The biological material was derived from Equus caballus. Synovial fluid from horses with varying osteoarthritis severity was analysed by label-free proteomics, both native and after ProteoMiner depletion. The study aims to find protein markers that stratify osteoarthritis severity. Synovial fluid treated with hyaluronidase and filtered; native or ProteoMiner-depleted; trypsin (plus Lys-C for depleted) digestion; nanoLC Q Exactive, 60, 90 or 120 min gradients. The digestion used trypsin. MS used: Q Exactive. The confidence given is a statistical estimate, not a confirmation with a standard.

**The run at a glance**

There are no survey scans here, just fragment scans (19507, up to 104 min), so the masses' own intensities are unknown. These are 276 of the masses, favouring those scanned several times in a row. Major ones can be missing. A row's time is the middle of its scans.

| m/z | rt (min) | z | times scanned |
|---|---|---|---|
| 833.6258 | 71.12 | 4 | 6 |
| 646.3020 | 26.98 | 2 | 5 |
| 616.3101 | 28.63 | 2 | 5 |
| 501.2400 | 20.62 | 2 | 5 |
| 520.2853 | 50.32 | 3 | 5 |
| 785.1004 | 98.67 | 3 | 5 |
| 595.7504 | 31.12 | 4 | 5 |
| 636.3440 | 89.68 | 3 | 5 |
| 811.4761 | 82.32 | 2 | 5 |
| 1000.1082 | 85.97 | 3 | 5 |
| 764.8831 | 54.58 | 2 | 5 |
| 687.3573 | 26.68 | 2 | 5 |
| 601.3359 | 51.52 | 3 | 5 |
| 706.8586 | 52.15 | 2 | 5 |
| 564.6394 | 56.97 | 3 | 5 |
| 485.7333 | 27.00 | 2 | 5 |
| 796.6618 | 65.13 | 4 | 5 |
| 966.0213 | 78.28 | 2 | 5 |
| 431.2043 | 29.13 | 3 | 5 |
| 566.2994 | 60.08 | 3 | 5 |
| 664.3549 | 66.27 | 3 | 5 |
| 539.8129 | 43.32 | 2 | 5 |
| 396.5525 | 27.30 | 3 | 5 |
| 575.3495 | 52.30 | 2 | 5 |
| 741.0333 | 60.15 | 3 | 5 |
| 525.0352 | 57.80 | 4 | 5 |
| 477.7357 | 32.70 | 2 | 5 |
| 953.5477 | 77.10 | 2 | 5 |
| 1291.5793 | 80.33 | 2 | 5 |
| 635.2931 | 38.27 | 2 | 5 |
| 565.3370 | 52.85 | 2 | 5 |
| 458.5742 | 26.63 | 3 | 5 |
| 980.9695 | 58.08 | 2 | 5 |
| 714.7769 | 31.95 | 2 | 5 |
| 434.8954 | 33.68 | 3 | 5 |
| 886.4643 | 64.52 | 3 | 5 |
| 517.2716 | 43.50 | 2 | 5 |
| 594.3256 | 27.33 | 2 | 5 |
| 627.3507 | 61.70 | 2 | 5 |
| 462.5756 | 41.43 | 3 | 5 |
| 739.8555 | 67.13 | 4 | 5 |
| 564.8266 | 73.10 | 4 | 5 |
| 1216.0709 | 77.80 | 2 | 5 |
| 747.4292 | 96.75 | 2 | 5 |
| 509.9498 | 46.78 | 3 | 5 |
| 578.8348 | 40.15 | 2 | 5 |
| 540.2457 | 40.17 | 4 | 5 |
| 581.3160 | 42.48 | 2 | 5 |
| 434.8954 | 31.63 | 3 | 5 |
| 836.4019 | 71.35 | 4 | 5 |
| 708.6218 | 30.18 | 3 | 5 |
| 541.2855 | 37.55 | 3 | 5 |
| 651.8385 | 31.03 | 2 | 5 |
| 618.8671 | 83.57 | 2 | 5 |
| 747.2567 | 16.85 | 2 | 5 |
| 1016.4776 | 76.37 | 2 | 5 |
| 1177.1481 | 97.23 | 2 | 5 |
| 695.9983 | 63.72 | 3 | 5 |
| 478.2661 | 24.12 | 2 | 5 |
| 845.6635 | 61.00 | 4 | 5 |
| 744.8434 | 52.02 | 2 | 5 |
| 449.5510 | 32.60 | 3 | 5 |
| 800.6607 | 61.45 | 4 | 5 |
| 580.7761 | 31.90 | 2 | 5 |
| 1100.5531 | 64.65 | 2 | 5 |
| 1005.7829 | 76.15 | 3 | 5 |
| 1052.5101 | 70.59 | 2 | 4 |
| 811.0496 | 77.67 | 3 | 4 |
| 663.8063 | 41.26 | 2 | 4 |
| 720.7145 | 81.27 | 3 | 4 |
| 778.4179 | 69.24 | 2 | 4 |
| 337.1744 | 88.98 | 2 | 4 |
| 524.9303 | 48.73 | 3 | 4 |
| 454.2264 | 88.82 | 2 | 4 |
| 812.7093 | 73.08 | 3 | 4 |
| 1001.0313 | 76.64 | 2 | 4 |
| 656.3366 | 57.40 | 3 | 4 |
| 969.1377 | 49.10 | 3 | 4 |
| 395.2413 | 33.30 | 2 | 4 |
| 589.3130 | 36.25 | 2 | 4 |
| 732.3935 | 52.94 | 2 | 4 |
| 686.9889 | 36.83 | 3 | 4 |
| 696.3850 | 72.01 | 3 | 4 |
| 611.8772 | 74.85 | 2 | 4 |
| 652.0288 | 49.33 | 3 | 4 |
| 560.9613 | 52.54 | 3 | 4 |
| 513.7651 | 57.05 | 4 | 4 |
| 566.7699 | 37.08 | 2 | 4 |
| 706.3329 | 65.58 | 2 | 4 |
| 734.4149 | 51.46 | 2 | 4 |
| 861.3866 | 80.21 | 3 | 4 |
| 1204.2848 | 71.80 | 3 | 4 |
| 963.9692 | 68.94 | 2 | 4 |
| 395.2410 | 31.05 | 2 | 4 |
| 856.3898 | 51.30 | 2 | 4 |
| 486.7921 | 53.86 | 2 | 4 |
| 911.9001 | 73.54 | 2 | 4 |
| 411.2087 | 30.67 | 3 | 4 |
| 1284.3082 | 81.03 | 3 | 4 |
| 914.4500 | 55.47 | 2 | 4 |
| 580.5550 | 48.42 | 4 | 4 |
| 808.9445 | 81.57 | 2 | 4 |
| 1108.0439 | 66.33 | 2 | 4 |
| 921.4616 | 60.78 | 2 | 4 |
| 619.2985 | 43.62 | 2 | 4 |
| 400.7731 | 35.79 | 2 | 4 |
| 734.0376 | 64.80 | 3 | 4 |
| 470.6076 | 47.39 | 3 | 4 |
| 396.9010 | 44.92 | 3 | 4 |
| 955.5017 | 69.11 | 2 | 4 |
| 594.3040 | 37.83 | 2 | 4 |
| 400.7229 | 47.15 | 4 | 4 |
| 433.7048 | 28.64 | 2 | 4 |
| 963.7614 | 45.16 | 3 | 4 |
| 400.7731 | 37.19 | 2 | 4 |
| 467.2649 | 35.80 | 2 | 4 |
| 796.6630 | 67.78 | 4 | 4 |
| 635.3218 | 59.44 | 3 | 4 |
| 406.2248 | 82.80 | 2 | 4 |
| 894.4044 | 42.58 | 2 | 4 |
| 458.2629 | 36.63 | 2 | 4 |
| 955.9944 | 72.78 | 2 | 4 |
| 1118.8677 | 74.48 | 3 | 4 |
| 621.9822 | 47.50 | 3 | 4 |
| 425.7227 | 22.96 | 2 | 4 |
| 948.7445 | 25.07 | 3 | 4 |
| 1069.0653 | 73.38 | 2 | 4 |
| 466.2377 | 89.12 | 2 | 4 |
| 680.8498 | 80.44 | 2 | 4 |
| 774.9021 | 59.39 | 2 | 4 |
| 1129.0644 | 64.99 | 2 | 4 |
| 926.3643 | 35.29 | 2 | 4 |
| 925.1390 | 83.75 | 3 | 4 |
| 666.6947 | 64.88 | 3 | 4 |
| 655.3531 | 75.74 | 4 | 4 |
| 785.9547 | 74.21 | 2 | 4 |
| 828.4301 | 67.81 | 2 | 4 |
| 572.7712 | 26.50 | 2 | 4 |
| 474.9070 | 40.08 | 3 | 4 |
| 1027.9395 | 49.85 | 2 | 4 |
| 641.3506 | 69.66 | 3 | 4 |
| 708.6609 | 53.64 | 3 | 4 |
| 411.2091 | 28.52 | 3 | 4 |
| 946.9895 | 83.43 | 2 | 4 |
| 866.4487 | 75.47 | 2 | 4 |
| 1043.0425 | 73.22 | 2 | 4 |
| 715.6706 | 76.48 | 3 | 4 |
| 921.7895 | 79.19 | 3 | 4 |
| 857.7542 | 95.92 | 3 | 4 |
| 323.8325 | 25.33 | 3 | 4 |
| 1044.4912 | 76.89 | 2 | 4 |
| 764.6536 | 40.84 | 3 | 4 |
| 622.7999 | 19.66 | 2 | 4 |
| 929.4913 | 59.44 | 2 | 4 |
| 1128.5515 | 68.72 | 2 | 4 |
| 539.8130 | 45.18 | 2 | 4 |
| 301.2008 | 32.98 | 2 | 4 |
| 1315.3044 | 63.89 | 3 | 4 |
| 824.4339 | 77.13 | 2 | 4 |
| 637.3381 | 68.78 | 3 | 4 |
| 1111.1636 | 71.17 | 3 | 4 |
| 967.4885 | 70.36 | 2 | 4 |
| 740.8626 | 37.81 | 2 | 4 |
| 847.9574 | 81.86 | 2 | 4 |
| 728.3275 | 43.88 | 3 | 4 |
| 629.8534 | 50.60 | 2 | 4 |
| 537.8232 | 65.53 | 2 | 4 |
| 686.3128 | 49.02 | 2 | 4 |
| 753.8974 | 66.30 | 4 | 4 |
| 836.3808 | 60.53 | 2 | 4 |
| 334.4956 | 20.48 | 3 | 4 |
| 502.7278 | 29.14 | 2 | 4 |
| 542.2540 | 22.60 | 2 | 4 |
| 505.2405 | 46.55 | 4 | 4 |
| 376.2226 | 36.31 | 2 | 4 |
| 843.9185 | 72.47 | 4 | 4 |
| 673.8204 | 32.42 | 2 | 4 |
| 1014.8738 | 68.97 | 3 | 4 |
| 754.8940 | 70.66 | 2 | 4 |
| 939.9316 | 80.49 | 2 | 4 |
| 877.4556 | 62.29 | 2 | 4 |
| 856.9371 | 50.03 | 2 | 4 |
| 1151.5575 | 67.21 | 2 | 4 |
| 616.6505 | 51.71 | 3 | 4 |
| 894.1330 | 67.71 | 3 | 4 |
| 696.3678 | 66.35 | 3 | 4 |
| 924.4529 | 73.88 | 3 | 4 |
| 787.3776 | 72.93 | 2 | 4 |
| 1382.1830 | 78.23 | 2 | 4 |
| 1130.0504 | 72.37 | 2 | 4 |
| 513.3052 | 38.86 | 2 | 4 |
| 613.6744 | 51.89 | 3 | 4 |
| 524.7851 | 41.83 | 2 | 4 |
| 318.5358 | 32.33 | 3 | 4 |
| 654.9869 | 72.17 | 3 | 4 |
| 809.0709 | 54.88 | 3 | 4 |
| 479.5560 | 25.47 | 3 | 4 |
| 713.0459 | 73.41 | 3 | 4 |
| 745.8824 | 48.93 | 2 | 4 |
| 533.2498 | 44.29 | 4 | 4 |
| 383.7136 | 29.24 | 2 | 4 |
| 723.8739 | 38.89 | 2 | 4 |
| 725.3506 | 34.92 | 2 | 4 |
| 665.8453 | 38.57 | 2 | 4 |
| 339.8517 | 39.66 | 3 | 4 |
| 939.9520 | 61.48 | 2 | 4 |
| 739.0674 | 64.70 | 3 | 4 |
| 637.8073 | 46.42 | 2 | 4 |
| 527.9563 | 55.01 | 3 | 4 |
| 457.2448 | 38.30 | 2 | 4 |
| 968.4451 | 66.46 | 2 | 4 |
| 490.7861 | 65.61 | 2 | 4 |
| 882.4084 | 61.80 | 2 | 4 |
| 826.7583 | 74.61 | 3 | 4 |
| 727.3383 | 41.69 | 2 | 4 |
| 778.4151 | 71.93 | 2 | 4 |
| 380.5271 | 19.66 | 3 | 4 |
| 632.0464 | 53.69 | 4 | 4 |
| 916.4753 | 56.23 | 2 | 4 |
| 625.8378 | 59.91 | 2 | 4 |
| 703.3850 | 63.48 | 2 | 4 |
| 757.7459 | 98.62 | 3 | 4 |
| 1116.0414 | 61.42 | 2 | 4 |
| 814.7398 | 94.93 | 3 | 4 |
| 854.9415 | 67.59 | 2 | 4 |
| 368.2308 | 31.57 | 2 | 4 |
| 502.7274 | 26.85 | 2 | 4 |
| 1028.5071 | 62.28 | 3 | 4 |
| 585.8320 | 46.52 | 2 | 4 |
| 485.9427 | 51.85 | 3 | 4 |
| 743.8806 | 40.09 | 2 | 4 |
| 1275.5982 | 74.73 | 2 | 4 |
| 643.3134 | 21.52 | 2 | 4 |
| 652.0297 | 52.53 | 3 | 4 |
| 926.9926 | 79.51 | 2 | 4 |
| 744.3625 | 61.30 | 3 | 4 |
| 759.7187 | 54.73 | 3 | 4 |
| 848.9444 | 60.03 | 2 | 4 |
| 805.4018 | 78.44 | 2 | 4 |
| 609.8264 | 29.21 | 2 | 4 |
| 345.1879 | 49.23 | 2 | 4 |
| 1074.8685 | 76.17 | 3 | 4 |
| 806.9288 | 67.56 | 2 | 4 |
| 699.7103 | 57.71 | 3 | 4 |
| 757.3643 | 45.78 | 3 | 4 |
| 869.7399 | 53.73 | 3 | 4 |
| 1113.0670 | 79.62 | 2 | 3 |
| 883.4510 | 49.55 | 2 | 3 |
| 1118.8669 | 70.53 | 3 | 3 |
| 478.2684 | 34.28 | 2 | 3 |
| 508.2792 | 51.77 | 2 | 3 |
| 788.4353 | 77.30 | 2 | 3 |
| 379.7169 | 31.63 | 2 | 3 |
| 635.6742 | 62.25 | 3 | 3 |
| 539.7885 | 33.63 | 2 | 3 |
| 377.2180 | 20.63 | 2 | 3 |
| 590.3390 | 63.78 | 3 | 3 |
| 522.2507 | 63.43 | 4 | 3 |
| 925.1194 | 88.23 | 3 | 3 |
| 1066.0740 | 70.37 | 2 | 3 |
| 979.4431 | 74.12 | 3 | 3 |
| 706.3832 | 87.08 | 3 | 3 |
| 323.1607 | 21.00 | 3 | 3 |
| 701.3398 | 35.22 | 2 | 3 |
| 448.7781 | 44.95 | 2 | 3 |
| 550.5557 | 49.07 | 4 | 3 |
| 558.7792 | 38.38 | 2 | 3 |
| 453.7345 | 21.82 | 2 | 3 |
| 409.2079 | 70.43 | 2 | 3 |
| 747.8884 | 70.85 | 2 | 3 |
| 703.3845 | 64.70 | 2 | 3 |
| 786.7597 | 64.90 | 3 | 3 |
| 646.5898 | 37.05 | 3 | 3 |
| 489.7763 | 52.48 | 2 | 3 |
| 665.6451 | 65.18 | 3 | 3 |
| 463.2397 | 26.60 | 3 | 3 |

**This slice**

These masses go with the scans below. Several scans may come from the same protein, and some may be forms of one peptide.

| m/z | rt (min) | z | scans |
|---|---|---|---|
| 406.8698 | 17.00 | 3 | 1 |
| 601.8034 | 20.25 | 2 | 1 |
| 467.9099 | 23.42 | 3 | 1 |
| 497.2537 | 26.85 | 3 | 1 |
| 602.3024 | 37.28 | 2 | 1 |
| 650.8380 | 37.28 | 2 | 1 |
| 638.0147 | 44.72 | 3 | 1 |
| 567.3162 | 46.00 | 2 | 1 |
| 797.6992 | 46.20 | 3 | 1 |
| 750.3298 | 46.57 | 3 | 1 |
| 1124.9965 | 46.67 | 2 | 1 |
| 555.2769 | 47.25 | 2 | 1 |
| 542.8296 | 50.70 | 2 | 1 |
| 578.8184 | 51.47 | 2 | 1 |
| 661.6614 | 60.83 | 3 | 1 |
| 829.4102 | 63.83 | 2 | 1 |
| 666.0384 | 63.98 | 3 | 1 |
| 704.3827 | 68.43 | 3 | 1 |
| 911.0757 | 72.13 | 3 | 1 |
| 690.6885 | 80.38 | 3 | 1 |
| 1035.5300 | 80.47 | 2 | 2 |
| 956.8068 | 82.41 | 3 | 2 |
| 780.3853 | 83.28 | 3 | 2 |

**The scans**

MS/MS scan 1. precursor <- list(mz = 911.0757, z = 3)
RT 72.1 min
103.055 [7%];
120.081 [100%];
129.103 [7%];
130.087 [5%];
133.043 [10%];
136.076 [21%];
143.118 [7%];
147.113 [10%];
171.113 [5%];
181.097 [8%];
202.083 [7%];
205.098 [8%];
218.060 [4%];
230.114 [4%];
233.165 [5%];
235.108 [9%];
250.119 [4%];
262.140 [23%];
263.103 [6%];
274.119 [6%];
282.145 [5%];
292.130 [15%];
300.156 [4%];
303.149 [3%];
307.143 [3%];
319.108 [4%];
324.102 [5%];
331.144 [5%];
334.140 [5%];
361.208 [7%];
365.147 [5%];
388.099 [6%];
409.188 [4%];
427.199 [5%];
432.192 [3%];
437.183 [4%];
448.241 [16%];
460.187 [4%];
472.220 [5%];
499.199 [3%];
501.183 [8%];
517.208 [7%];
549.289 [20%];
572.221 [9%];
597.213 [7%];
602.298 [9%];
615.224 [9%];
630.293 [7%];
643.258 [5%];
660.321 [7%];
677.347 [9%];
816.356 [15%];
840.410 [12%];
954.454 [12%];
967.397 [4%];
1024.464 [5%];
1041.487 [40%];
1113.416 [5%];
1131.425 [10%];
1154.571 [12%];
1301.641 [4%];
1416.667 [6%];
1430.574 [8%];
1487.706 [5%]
Likeliest peptide: FGSYC[Carbamidomethyl]PTTC[Carbamidomethyl]GIADFLSNYQTSVDK [near certain]
Source protein: Fibrinogen gamma chain (FGG, F6W2Y1)
Assigned peaks: immonium F (120.081), y1-18 (129.103), y1-17 (130.087), immonium C(cam) (133.043), immonium Y (136.076), int GI-28 (143.118), y1 (147.113), int GI (171.113), int SN (202.083), b2 (205.098), int C[Carbamidomethyl]G (218.060), int QT (230.114), int DF-28 (235.108), y2 (262.140), int DF (263.103), b3-18 (274.119), int PTT-18 (282.145), b3 (292.130), int PTT (300.156), int TC[Carbamidomethyl]G (319.108), int YC[Carbamidomethyl] (324.102), int C[Carbamidomethyl]GI (331.144), int ADF (334.140), y3 (361.208), int SNY (365.147), int TC[Carbamidomethyl]GI (432.192), b4-18 (437.183), y4 (448.241), int C[Carbamidomethyl]PTT (460.187), int PTTC[Carbamidomethyl]G (517.208), y5 (549.289), b5-18 (597.213), b5 (615.224), int PTTC[Carbamidomethyl]GI (630.293), y6-17 (660.321), y6 (677.347), y7 (840.410), y8 (954.454), y9-17 (1024.464), y9 (1041.487), b10-18 (1113.416), b10 (1131.425), y10 (1154.571), y11 (1301.641), y12 (1416.667), b13 (1430.574), y13 (1487.706)

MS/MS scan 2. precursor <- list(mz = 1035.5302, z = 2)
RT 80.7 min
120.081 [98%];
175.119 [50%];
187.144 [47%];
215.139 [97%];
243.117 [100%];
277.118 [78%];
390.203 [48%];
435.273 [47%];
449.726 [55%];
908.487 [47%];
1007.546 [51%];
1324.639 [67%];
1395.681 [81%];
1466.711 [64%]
Likeliest peptide: TLFELAADSDVSTAVDLFR [very likely]
Source protein: Transforming growth factor-beta-induced protein ig-h3 (TGFBI, F6UMQ4)
Assigned peaks: immonium F (120.081), y1 (175.119), a2 (187.144), b2 (215.139), int FE (277.118), int LFE (390.203), y3 (435.273), y8 (908.487), y9 (1007.546), y12 (1324.639), y13 (1395.681), y14 (1466.711)

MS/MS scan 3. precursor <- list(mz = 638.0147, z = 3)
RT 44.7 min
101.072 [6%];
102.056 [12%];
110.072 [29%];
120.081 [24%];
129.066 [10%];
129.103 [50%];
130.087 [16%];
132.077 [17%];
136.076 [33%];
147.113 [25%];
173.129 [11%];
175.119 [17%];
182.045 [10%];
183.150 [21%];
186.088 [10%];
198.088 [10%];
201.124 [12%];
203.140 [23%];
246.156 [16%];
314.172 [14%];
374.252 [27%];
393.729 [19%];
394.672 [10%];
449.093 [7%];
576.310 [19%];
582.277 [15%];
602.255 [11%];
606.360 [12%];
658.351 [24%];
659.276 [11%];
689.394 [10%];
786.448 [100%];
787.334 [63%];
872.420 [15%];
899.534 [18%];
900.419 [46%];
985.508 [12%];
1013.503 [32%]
Likeliest peptide: RDENSGQLLLPLSDARK [near certain]
Source protein: Plectin (PLEC, A0A9L0RSR0)
Assigned peaks: immonium Q (101.072), immonium E (102.056), y1-18 (129.103), y1-17 (130.087), y1 (147.113), int LS-28 (173.129), int GQ (186.088), int LS (201.124), y3 (374.252), y7^2+ (393.729), y5 (576.310), b5 (602.255), b6 (659.276), y6 (689.394), y7 (786.448), b7 (787.334), a8 (872.420), y8 (899.534), b8 (900.419), a9 (985.508), b9 (1013.503)

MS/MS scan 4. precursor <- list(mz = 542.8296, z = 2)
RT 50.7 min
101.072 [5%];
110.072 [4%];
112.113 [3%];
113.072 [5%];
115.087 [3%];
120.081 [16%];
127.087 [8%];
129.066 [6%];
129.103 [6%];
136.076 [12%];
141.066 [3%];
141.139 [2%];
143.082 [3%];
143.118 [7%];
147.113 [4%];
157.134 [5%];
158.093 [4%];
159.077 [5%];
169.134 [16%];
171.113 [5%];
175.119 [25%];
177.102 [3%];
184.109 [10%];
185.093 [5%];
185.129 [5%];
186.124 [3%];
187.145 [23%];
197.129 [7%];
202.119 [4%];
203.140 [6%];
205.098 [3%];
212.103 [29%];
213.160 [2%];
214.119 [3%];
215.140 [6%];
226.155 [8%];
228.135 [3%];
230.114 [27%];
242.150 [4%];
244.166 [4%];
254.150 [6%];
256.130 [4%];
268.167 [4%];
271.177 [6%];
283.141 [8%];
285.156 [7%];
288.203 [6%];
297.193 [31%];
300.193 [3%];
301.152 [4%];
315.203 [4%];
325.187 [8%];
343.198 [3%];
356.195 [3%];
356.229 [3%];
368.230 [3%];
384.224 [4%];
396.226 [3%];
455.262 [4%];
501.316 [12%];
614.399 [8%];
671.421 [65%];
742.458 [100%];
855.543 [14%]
Likeliest peptide: AASLASPAKLR [near certain]
Source protein: Regulator of G protein signaling 10 (RGS10, A0A5F5PP32)
Assigned peaks: a2 (115.087), int AS-18 (141.066), b2 (143.082), int LA-28 (157.134), y1-17 (158.093), int AS (159.077), y1 (175.119), int SP (185.093), int LA (185.129), a3 (202.119), b3-18 (212.103), b3 (230.114), int ASP (256.130), y2-17 (271.177), y2 (288.203), int PAK (297.193), a4 (315.203), b4-18 (325.187), b4 (343.198), int SPAK (384.224), b5-18 (396.226), y6 (671.421), y7 (742.458), y8 (855.543)

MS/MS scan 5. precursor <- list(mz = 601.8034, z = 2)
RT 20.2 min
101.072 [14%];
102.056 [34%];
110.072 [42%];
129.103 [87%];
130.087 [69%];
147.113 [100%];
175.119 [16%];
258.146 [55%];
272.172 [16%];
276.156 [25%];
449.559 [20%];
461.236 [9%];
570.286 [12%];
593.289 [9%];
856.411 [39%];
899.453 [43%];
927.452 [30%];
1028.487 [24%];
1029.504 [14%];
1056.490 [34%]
Likeliest peptide: RMGPGATAGGAEK [very likely]
Source protein: small monomeric GTPase (RAB1A, A0A3Q2KRL5)
Assigned peaks: immonium E (102.056), y1-18 (129.103), y1-17 (130.087), y1 (147.113), y2-18 (258.146), y2 (276.156), y5 (461.236), b6 (570.286), parent-17^2+ (593.289), b10 (856.411), a11 (899.453), b11 (927.452), y12-18 (1028.487), b12 (1056.490)

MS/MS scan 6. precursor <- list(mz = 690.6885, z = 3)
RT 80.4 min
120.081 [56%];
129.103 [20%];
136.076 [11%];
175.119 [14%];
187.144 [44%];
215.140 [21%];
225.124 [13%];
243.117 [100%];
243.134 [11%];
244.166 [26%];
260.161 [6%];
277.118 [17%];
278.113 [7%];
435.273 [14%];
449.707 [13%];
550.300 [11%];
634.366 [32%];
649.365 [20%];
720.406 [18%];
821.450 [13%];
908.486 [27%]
Same neutral mass as scan 2, in a different charge state and at about the same time. Recurring here: scan 2's b2, y1, y3 and y8.
Likeliest peptide: TLFELAADSDVSTAVDLFR [very likely]
Source protein: Transforming growth factor-beta-induced protein ig-h3 (TGFBI, F6UMQ4)
Assigned peaks: immonium F (120.081), y1 (175.119), a2 (187.144), b2 (215.140), int EL-18 (225.124), int EL (243.134), int FE (277.118), y3 (435.273), y4 (550.300), y5 (649.365), y6 (720.406), y7 (821.450), y8 (908.486)

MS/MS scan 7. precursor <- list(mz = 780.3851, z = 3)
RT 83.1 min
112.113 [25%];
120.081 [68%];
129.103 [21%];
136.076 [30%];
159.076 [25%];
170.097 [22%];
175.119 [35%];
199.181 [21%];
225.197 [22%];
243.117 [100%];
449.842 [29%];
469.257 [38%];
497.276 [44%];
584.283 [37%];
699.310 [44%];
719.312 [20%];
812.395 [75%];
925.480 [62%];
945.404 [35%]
Likeliest peptide: DAFDRNPELENLLLDDFFR [very likely]
Source protein: 6-phosphogluconate dehydrogenase, decarboxylating (PGD, A0A9L0TPP8)
Assigned peaks: immonium F (120.081), a2 (159.076), y1 (175.119), y3 (469.257), y4 (584.283), y5 (699.310), b6 (719.312), y6 (812.395), y7 (925.480), b8 (945.404)

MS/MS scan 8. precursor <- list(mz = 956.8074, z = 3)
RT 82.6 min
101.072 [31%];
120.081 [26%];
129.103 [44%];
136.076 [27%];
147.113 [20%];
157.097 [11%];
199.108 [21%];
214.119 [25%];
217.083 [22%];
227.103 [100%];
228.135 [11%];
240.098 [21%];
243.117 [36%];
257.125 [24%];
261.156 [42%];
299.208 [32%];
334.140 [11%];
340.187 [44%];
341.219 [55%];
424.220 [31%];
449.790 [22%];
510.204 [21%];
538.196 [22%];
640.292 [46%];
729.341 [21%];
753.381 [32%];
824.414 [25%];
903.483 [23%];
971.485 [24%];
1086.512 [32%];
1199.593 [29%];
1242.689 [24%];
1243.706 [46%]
Likeliest peptide: VGGISEADISEQGVQQALDFALSEYNK [very likely]
Source protein: Cystatin C (CST3, A0A3Q2I5T2)
Assigned peaks: immonium Q (101.072), immonium F (120.081), a2 (129.103), immonium Y (136.076), y1 (147.113), b2 (157.097), b3 (214.119), int SE (217.083), int VQ (228.135), int QQ (257.125), y2 (261.156), int DFA (334.140), y3 (424.220), y5 (640.292), b8 (729.341), y6 (753.381), y7 (824.414), y8 (971.485), y9 (1086.512), y10 (1199.593)

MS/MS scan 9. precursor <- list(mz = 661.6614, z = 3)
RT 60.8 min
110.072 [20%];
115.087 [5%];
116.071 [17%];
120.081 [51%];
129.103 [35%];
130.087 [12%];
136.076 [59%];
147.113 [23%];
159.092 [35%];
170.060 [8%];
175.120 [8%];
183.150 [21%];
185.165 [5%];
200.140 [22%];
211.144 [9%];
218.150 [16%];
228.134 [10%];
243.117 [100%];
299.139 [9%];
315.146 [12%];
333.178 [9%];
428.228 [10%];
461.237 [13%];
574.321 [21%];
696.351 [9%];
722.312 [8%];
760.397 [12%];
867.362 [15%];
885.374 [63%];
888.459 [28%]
Likeliest peptide: YYRESADPLGAWLQDAK [near certain]
Source protein: Plectin (PLEC, A0A9L0RSR0)
Assigned peaks: y1-18 (129.103), y1-17 (130.087), immonium Y (136.076), y1 (147.113), immonium W (159.092), int PL-28 (183.150), y2-18 (200.140), int PL (211.144), y2 (218.150), a2 (299.139), int GAW (315.146), y3 (333.178), int WLQ (428.228), y4 (461.237), y5 (574.321), y6 (760.397), b7-18 (867.362), b7 (885.374), y8 (888.459)

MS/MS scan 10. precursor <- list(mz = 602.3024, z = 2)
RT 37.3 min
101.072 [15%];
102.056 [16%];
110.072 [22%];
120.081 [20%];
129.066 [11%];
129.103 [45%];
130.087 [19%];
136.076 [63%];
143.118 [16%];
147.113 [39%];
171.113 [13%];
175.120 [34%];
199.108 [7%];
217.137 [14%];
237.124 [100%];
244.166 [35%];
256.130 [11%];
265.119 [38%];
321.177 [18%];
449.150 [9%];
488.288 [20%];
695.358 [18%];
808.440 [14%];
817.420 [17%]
Likeliest peptide: TYMLSSTVSSK [near certain]
Source protein: Phosphoglucomutase 2 (PGM2, A0A3Q2GWI8)
Assigned peaks: y1-18 (129.103), y1-17 (130.087), immonium Y (136.076), y1 (147.113), a2 (237.124), b2 (265.119), y3 (321.177), y7 (695.358), y8 (808.440)

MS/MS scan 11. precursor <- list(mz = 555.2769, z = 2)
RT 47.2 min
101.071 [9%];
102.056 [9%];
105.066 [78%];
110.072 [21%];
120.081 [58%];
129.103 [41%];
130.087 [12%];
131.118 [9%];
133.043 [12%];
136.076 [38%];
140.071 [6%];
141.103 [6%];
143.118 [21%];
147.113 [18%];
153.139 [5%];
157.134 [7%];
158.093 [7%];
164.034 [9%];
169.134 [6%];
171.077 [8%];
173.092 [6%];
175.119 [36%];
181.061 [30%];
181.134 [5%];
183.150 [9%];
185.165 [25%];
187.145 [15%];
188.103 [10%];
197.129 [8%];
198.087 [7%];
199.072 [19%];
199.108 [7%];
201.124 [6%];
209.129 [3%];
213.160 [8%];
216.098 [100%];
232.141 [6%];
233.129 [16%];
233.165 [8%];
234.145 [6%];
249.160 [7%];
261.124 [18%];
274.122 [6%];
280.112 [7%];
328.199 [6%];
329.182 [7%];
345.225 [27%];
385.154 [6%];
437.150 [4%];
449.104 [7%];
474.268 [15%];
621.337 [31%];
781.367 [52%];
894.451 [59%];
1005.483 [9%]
Likeliest peptide: SQLC[Carbamidomethyl]FEGLR [near certain]
Source protein: Plectin (PLEC, A0A9L0RSR0)
Assigned peaks: immonium Q (101.071), immonium E (102.056), immonium F (120.081), immonium C(cam) (133.043), y1-17 (158.093), y1 (175.119), a2 (188.103), b2-18 (198.087), b2-17 (199.072), b2 (216.098), int LC[Carbamidomethyl] (274.122), y3-17 (328.199), b3 (329.182), y3 (345.225), int C[Carbamidomethyl]FE (437.150), y4 (474.268), y5 (621.337), y6 (781.367), y7 (894.451), y8-17 (1005.483)

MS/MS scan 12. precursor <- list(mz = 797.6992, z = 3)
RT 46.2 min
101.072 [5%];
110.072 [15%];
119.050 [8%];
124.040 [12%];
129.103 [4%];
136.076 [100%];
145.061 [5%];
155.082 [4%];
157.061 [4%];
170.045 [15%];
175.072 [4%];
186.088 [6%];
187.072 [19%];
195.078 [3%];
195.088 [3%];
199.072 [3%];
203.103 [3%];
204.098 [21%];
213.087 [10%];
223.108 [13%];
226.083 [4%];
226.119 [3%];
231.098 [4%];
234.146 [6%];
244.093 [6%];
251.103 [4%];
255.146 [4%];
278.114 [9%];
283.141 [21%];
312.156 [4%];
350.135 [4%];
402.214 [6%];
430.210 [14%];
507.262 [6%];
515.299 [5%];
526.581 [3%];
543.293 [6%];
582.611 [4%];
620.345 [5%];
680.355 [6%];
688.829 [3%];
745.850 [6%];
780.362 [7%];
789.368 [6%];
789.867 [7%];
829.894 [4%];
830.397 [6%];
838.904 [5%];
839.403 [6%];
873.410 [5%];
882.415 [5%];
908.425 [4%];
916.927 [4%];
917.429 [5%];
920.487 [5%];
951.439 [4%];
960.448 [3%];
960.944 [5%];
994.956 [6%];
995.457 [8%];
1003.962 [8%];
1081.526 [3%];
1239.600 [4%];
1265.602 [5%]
Likeliest peptide: PGQFIHTNWTGHGGSVSSSSYNA [near certain]
Source protein: 6-phosphogluconate dehydrogenase, decarboxylating (PGD, A0A9L0TPP8)
Assigned peaks: immonium Q (101.072), immonium H (110.072), immonium Y (136.076), int GS (145.061), b2 (155.082), int SS-18 (157.061), int SS (175.072), y2-18 (186.088), y2-17 (187.072), int GH (195.088), y2 (204.098), int SY-28 (223.108), int SY (251.103), a3 (255.146), int YN (278.114), b3 (283.141), y3-17 (350.135), a4 (402.214), b4 (430.210), a5 (515.299), b5 (543.293), b6 (680.355), b12^2+ (688.829), b14^2+ (745.850), b15-18^2+ (780.362), b15^2+ (789.368), b15^2+ isotope (789.867), b16-18^2+ (829.894), b16-17^2+ (830.397), b16^2+ (838.904), b16^2+ isotope (839.403), b17-18^2+ (873.410), b17^2+ (882.415), b18-18^2+ (916.927), b18-17^2+ (917.429), b19-18^2+ (960.448), b19-17^2+ (960.944), b20-18^2+ (1003.962), b9 (1081.526), b11 (1239.600)

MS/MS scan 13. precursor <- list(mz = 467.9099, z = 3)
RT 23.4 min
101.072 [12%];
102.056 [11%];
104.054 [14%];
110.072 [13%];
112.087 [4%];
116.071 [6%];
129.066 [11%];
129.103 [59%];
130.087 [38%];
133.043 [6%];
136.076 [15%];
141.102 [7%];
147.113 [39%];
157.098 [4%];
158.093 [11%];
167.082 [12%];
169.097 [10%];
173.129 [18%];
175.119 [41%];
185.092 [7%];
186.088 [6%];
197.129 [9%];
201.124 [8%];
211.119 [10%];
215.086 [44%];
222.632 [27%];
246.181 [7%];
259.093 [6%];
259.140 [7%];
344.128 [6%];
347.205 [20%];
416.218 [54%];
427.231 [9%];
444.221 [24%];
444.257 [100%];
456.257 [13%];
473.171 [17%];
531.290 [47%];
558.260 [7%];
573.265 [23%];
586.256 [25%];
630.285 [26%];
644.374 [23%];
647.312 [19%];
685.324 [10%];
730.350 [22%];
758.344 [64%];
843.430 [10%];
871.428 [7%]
Likeliest peptide: ARTDEGQLSPATR [near certain]
Source protein: Plectin (PLEC, A0A9L0RSR0)
Assigned peaks: immonium Q (101.072), immonium E (102.056), immonium R-17 (112.087), int PA-28 (141.102), int SP-28 (157.098), y1-17 (158.093), int SP-18 (167.082), int PA (169.097), int LS-28 (173.129), y1 (175.119), int SP (185.092), int GQ (186.088), int LS (201.124), b2-17 (211.119), y4^2+ (222.632), y2-17 (259.140), y3 (347.205), y4-17 (427.231), b4 (444.221), y4 (444.257), y5 (531.290), b5 (573.265), b6 (630.285), y6 (644.374), a7 (730.350), b7 (758.344), a8 (843.430), b8 (871.428)

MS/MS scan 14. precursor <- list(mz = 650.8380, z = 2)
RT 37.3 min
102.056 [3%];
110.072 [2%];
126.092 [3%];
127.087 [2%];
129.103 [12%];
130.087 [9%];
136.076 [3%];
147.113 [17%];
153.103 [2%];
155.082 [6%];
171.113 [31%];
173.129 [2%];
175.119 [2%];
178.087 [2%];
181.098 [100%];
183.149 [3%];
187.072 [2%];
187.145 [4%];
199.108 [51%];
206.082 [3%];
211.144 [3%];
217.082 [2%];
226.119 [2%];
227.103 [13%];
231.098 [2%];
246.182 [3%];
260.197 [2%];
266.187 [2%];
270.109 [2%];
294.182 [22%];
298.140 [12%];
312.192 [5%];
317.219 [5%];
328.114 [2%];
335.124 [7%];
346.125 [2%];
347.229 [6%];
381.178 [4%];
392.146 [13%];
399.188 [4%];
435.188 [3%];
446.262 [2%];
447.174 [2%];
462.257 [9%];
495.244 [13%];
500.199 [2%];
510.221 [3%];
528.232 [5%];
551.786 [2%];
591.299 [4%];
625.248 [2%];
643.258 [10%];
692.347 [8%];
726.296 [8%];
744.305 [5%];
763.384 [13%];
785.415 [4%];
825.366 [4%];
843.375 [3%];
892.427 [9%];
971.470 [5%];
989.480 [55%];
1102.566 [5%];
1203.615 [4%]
Likeliest peptide: no peptide assigned

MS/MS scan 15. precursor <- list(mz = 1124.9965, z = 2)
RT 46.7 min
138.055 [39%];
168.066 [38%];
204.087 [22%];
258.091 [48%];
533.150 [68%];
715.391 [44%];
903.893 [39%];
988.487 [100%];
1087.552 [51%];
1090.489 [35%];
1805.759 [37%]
Likeliest peptide: VGTGEPC[Carbamidomethyl]C[Carbamidomethyl]DWVGSEGAGHFVK [toss-up]
Source protein: 6-phosphogluconate dehydrogenase, decarboxylating (PGD, A0A9L0TPP8), if the peptide is right
Assigned peaks: int PC[Carbamidomethyl] (258.091), int PC[Carbamidomethyl]C[Carbamidomethyl]D (533.150), y7 (715.391), y10 (988.487), y11 (1087.552), y16 (1805.759)

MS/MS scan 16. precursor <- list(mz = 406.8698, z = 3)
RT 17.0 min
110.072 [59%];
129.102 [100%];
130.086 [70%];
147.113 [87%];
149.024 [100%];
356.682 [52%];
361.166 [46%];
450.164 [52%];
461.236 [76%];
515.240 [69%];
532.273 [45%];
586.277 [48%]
Compared with scan 5, this peptide measures about 16.00 Da heavier. The peaks in common include that scan's y1 and y5. Moved by the same mass: scan 5's b6 to 586.277.
Likeliest peptide: RM[Oxidation]GPGATAGGAEK [near certain]
Source protein: small monomeric GTPase (RAB1A, A0A3Q2KRL5)
Assigned peaks: y1-18 (129.102), y1-17 (130.086), y1 (147.113), b3 (361.166), y5 (461.236), b5 (515.240), y6 (532.273), b6 (586.277)

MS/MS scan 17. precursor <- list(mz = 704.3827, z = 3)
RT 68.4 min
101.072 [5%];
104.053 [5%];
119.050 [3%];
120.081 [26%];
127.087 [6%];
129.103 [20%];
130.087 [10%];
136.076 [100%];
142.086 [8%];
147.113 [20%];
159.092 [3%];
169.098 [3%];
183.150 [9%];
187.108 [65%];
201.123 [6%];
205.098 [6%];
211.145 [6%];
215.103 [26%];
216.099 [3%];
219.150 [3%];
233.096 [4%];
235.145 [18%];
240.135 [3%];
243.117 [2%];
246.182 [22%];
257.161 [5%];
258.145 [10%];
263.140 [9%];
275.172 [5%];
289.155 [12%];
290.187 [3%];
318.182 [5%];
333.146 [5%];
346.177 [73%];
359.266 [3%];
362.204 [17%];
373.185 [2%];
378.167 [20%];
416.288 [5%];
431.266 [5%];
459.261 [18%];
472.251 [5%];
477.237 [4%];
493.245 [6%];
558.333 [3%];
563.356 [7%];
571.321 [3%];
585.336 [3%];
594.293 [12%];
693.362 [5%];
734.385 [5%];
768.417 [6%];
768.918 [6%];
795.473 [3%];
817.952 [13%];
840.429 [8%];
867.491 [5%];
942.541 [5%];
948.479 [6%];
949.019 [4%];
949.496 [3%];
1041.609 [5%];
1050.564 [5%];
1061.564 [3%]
Likeliest peptide: DVYVVTDRIPIFVTMSQK [near certain]
Source protein: Transmembrane glycoprotein NMB (GPNMB, A0A3Q2KSV4)
Assigned peaks: immonium Q (101.072), immonium M (104.053), immonium F (120.081), y1-18 (129.103), y1-17 (130.087), immonium Y (136.076), y1 (147.113), int IP-28 (183.150), a2 (187.108), int VT (201.123), int IP (211.145), b2 (215.103), int SQ (216.099), int TM (233.096), int VY-28 (235.145), y2-18 (257.161), y2-17 (258.145), int VY (263.140), y2 (275.172), y3 (362.204), int TDR (373.185), b3 (378.167), int VTDR (472.251), b4 (477.237), y4 (493.245), int PIFVT (558.333), y5 (594.293), y6 (693.362), y13^2+ (768.417), y13^2+ isotope (768.918), y14^2+ (817.952), y7 (840.429), y15^2+ (867.491), b8 (948.479), y16^2+ (949.019), y9 (1050.564), b9 (1061.564)

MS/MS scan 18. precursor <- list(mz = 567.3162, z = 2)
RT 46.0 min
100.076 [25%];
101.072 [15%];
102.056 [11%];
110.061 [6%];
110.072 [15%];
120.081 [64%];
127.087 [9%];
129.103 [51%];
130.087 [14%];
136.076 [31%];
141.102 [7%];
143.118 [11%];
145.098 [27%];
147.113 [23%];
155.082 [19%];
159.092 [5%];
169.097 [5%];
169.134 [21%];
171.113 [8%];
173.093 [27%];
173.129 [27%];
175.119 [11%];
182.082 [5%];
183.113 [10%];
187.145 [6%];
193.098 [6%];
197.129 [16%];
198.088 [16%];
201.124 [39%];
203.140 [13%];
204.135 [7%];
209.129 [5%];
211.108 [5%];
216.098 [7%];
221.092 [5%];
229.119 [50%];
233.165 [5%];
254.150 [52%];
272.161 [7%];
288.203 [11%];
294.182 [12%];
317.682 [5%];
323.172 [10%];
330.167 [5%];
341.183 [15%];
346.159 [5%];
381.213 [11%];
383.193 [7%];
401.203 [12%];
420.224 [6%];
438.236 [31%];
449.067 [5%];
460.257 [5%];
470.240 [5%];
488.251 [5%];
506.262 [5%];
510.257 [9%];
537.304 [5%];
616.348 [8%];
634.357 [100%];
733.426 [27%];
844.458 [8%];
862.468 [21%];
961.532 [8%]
Likeliest peptide: ATVEVPVGSFK [near certain]
Source protein: Plectin (PLEC, A0A9L0RSR0)
Assigned peaks: immonium E (102.056), immonium F (120.081), y1-18 (129.103), y1-17 (130.087), a2 (145.098), y1 (147.113), b2-18 (155.082), int VP-28 (169.134), b2 (173.093), int TV-28 (173.129), int TV-18 (183.113), int VP (197.129), int TV (201.124), int VE-18 (211.108), int VE (229.119), b3-18 (254.150), b3 (272.161), y2 (294.182), y6^2+ (317.682), int TVE (330.167), int PVGS (341.183), y3 (381.213), b4-18 (383.193), b4 (401.203), y4-18 (420.224), y4 (438.236), int PVGSF (488.251), y5 (537.304), y6-18 (616.348), y6 (634.357), y7 (733.426), y8-18 (844.458), y8 (862.468), y9 (961.532)

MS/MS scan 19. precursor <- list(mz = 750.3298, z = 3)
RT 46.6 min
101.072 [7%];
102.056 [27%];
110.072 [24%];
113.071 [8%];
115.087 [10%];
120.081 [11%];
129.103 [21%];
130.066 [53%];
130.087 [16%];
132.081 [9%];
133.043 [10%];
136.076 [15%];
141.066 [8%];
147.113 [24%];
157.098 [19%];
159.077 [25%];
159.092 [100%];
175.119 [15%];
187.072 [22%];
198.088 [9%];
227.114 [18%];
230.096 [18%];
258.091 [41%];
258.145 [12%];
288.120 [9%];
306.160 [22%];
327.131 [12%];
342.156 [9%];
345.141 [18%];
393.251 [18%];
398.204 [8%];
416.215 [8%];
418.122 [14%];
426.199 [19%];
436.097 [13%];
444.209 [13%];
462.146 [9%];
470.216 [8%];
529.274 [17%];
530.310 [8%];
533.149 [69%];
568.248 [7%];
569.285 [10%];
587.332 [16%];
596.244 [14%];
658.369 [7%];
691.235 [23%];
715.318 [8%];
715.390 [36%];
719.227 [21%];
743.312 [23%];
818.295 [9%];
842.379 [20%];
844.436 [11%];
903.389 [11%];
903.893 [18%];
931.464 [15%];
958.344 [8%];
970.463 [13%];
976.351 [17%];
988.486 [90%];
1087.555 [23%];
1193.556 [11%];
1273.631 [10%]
Likeliest peptide: VGTGEPC[Carbamidomethyl]C[Carbamidomethyl]DWVGSEGAGHFVK [near certain]
Source protein: 6-phosphogluconate dehydrogenase, decarboxylating (PGD, A0A9L0TPP8)
Assigned peaks: immonium E (102.056), immonium H (110.072), immonium F (120.081), a2 (129.103), y1-17 (130.087), immonium C(cam) (133.043), int GT-18 (141.066), y1 (147.113), b2 (157.098), int GT (159.077), immonium W (159.092), int GE (187.072), int PC[Carbamidomethyl]-28 (230.096), int PC[Carbamidomethyl] (258.091), b3 (258.145), int TGE (288.120), int GHF (342.156), int GTGE (345.141), y3 (393.251), a5 (416.215), int PC[Carbamidomethyl]C[Carbamidomethyl] (418.122), b5-18 (426.199), int C[Carbamidomethyl]C[Carbamidomethyl]D (436.097), b5 (444.209), int C[Carbamidomethyl]DW (462.146), y4 (530.310), int PC[Carbamidomethyl]C[Carbamidomethyl]D (533.149), y5 (587.332), y6 (658.369), y7 (715.390), int PC[Carbamidomethyl]C[Carbamidomethyl]DW (719.227), int PC[Carbamidomethyl]C[Carbamidomethyl]DWV (818.295), y8 (844.436), y16^2+ (903.389), y16^2+ isotope (903.893), y9 (931.464), b9-18 (958.344), b9 (976.351), y10 (988.486), y11 (1087.555), y12 (1273.631)

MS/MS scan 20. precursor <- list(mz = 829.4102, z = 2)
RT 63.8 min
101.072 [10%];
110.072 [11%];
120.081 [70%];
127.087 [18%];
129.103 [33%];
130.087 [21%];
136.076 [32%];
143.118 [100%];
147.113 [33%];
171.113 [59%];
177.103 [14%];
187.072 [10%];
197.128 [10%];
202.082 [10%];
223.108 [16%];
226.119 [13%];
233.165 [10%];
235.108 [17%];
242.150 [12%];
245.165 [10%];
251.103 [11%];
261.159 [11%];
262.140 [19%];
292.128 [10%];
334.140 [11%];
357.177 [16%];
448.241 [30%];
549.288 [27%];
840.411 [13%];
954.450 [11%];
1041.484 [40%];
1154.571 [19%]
Relative to scan 1, this peptide measures about 1073.40 Da lighter. Shared peaks include that scan's y1, y2, y4, y5, y7, y8, y9 and y10. Moved by the same mass: scan 1's b13 to 357.177 (b4 here).
Likeliest peptide: GIADFLSNYQTSVDK [near certain]
Source protein: Fibrinogen gamma chain (FGG, F6W2Y1)
Assigned peaks: immonium Q (101.072), immonium F (120.081), y1-18 (129.103), y1-17 (130.087), immonium Y (136.076), a2 (143.118), y1 (147.113), b2 (171.113), int AD (187.072), int SN (202.082), int FL-28 (233.165), b3 (242.150), int FL (261.159), y2 (262.140), int YQ (292.128), int ADF (334.140), b4 (357.177), y4 (448.241), y5 (549.288), y7 (840.411), y8 (954.450), y9 (1041.484), y10 (1154.571)

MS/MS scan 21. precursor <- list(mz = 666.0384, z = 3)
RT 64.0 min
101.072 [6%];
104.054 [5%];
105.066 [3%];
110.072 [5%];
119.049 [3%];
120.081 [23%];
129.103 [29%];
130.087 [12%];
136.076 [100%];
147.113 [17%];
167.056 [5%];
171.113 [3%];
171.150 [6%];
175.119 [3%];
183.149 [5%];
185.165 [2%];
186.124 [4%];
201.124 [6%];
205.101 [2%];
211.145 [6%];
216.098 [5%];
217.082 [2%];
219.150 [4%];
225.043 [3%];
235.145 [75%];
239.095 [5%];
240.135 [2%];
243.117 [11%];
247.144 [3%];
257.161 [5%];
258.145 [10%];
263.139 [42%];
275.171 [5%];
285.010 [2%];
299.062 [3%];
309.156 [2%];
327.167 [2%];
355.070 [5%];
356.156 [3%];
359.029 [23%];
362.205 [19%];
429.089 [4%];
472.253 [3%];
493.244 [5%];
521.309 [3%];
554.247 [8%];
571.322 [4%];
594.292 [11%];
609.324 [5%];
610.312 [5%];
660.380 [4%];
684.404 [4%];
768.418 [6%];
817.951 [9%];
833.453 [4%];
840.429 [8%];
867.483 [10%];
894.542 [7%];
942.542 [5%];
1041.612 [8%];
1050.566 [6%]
Compared with scan 17, the neutral mass is about 115.03 Da lighter. The peaks in common include scan 17's y1, y2, y4, y5, y7, y9, y13^2+ and y15^2+. Moved by the same mass: scan 17's b3 to 263.139 (b2 here), b4 to 362.205 (b3 here), b8 to 833.453 (b7 here).
Likeliest peptide: VYVVTDRIPIFVTMSQK [near certain]
Source protein: Transmembrane glycoprotein NMB (GPNMB, A0A3Q2KSV4)
Assigned peaks: immonium Q (101.072), immonium M (104.054), immonium F (120.081), y1-18 (129.103), y1-17 (130.087), immonium Y (136.076), y1 (147.113), int IP-28 (183.149), int VT (201.124), int IP (211.145), int SQ (216.098), int TD (217.082), int FV-28 (219.150), a2 (235.145), int FV (247.144), y2-18 (257.161), y2-17 (258.145), b2 (263.139), y2 (275.171), b3 (362.205), int VTDR (472.253), y4 (493.244), y5 (594.292), y11^2+ (660.380), y13^2+ (768.418), b14^2+ (817.951), b7 (833.453), y7 (840.429), y15^2+ (867.483), y9 (1050.566)

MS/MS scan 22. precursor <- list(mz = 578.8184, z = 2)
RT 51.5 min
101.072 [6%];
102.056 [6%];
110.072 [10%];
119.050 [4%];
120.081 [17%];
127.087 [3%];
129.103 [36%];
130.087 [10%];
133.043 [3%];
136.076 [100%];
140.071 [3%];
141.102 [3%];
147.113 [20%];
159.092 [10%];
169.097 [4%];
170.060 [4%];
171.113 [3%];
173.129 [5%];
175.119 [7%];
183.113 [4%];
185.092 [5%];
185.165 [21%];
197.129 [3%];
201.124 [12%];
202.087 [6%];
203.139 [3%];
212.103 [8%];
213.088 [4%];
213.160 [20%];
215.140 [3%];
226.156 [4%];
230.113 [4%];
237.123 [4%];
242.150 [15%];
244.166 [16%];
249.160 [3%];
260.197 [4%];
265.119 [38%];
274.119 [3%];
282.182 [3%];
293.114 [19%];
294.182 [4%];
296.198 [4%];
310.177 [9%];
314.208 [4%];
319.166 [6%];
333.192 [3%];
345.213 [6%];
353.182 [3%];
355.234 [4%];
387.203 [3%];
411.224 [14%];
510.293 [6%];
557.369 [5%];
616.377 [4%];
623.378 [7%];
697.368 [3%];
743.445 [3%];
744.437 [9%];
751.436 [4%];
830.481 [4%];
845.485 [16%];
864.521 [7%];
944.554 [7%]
Likeliest peptide: YELQLVTYK [near certain]
Source protein: Plectin (PLEC, A0A9L0RSR0)
Assigned peaks: immonium Q (101.072), immonium E (102.056), y1-18 (129.103), y1-17 (130.087), immonium Y (136.076), y1 (147.113), a2 (265.119), b2 (293.114), int LVT-18 (296.198), y2 (310.177), int LVT (314.208), int LQL (355.234), y3 (411.224), y4 (510.293), y5 (623.378), y6 (751.436), y7 (864.521)

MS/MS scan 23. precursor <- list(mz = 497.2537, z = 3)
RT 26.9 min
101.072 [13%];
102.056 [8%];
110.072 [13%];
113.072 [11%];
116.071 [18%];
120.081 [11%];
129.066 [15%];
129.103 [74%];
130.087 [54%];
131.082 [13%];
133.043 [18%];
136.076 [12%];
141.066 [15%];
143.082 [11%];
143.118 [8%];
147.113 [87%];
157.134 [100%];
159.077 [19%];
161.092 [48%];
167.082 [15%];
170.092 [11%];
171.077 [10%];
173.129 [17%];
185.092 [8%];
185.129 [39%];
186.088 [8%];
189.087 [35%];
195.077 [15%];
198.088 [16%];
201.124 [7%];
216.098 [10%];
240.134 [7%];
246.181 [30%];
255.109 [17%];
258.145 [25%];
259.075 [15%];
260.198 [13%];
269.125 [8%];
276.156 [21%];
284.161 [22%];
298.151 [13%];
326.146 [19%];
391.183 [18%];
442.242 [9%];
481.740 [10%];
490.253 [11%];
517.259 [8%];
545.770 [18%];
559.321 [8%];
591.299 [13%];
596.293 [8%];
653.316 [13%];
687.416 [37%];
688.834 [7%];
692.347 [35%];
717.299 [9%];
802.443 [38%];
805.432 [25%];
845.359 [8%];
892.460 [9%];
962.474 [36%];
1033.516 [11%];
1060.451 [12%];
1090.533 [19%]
Likeliest peptide: LAGGTGAC[Carbamidomethyl]N[Deamidated]GRVEVK [near certain]
Source protein: CD5 molecule like (CD5L, A0A9L0TP99)
Assigned peaks: immonium E (102.056), y1-18 (129.103), y1-17 (130.087), immonium C(cam) (133.043), y1 (147.113), a2 (157.134), b2 (185.129), int AGG (186.088), int GGT-18 (198.088), int GGT (216.098), y2 (246.181), int GRVE (442.242), y8^2+ (481.740), y9^2+ (517.259), y10^2+ (545.770), y11^2+ (596.293), y13^2+ (653.316), y6 (687.416), y14^2+ (688.834), y7 (802.443), y8 (962.474), y9 (1033.516), y10 (1090.533)

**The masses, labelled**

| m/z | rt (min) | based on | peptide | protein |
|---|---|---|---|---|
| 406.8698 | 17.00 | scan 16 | RM[Oxidation]GPGATAGGAEK | RAB1A |
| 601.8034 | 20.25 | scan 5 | RMGPGATAGGAEK | RAB1A |
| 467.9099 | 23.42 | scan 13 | ARTDEGQLSPATR | PLEC |
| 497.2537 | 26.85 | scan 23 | LAGGTGAC[Carbamidomethyl]N[Deamidated]GRVEVK | CD5L |
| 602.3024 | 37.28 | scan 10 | TYMLSSTVSSK | PGM2 |
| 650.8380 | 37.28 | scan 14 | unlabelled | - |
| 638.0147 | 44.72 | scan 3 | RDENSGQLLLPLSDARK | PLEC |
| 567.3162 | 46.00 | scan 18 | ATVEVPVGSFK | PLEC |
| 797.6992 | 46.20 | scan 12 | PGQFIHTNWTGHGGSVSSSSYNA | PGD |
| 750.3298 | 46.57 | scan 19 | VGTGEPC[Carbamidomethyl]C[Carbamidomethyl]DWVGSEGAGHFVK | PGD |
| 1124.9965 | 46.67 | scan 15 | VGTGEPC[Carbamidomethyl]C[Carbamidomethyl]DWVGSEGAGHFVK (uncertain) | PGD, if the peptide is right |
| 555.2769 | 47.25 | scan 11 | SQLC[Carbamidomethyl]FEGLR | PLEC |
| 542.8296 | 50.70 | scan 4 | AASLASPAKLR | RGS10 |
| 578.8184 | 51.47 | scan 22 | YELQLVTYK | PLEC |
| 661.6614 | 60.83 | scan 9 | YYRESADPLGAWLQDAK | PLEC |
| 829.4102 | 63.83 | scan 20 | GIADFLSNYQTSVDK | FGG |
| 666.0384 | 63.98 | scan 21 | VYVVTDRIPIFVTMSQK | GPNMB |
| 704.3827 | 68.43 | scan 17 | DVYVVTDRIPIFVTMSQK | GPNMB |
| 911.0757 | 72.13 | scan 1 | FGSYC[Carbamidomethyl]PTTC[Carbamidomethyl]GIADFLSNYQTSVDK | FGG |
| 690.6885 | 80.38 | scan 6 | TLFELAADSDVSTAVDLFR | TGFBI |
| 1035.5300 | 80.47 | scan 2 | TLFELAADSDVSTAVDLFR | TGFBI |
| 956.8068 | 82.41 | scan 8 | VGGISEADISEQGVQQALDFALSEYNK | CST3 |
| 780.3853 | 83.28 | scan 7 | DAFDRNPELENLLLDDFFR | PGD |

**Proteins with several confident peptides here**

- Scans 1 and 20: 2 peptides of Fibrinogen gamma chain (FGG, F6W2Y1). These scans cover residues 41-64 of its 444 residues.
- Scans 3, 9, 11, 13, 18 and 22: 6 peptides of Plectin (PLEC, A0A9L0RSR0). These scans cover residues 805-817, 1441-1457, 1512-1520, 3200-3208, 3467-3477 and 4096-4112 of its 4777 residues.
- Scans 7, 12 and 19: 3 peptides of 6-phosphogluconate dehydrogenase, decarboxylating (PGD, A0A9L0TPP8). These scans cover residues 221-241, 435-453 and 518-540 of its 540 residues. Scan 15 may belong here too.
- Scans 17 and 21: 2 peptides of Transmembrane glycoprotein NMB (GPNMB, A0A3Q2KSV4). These scans cover residues 228-245 of its 527 residues.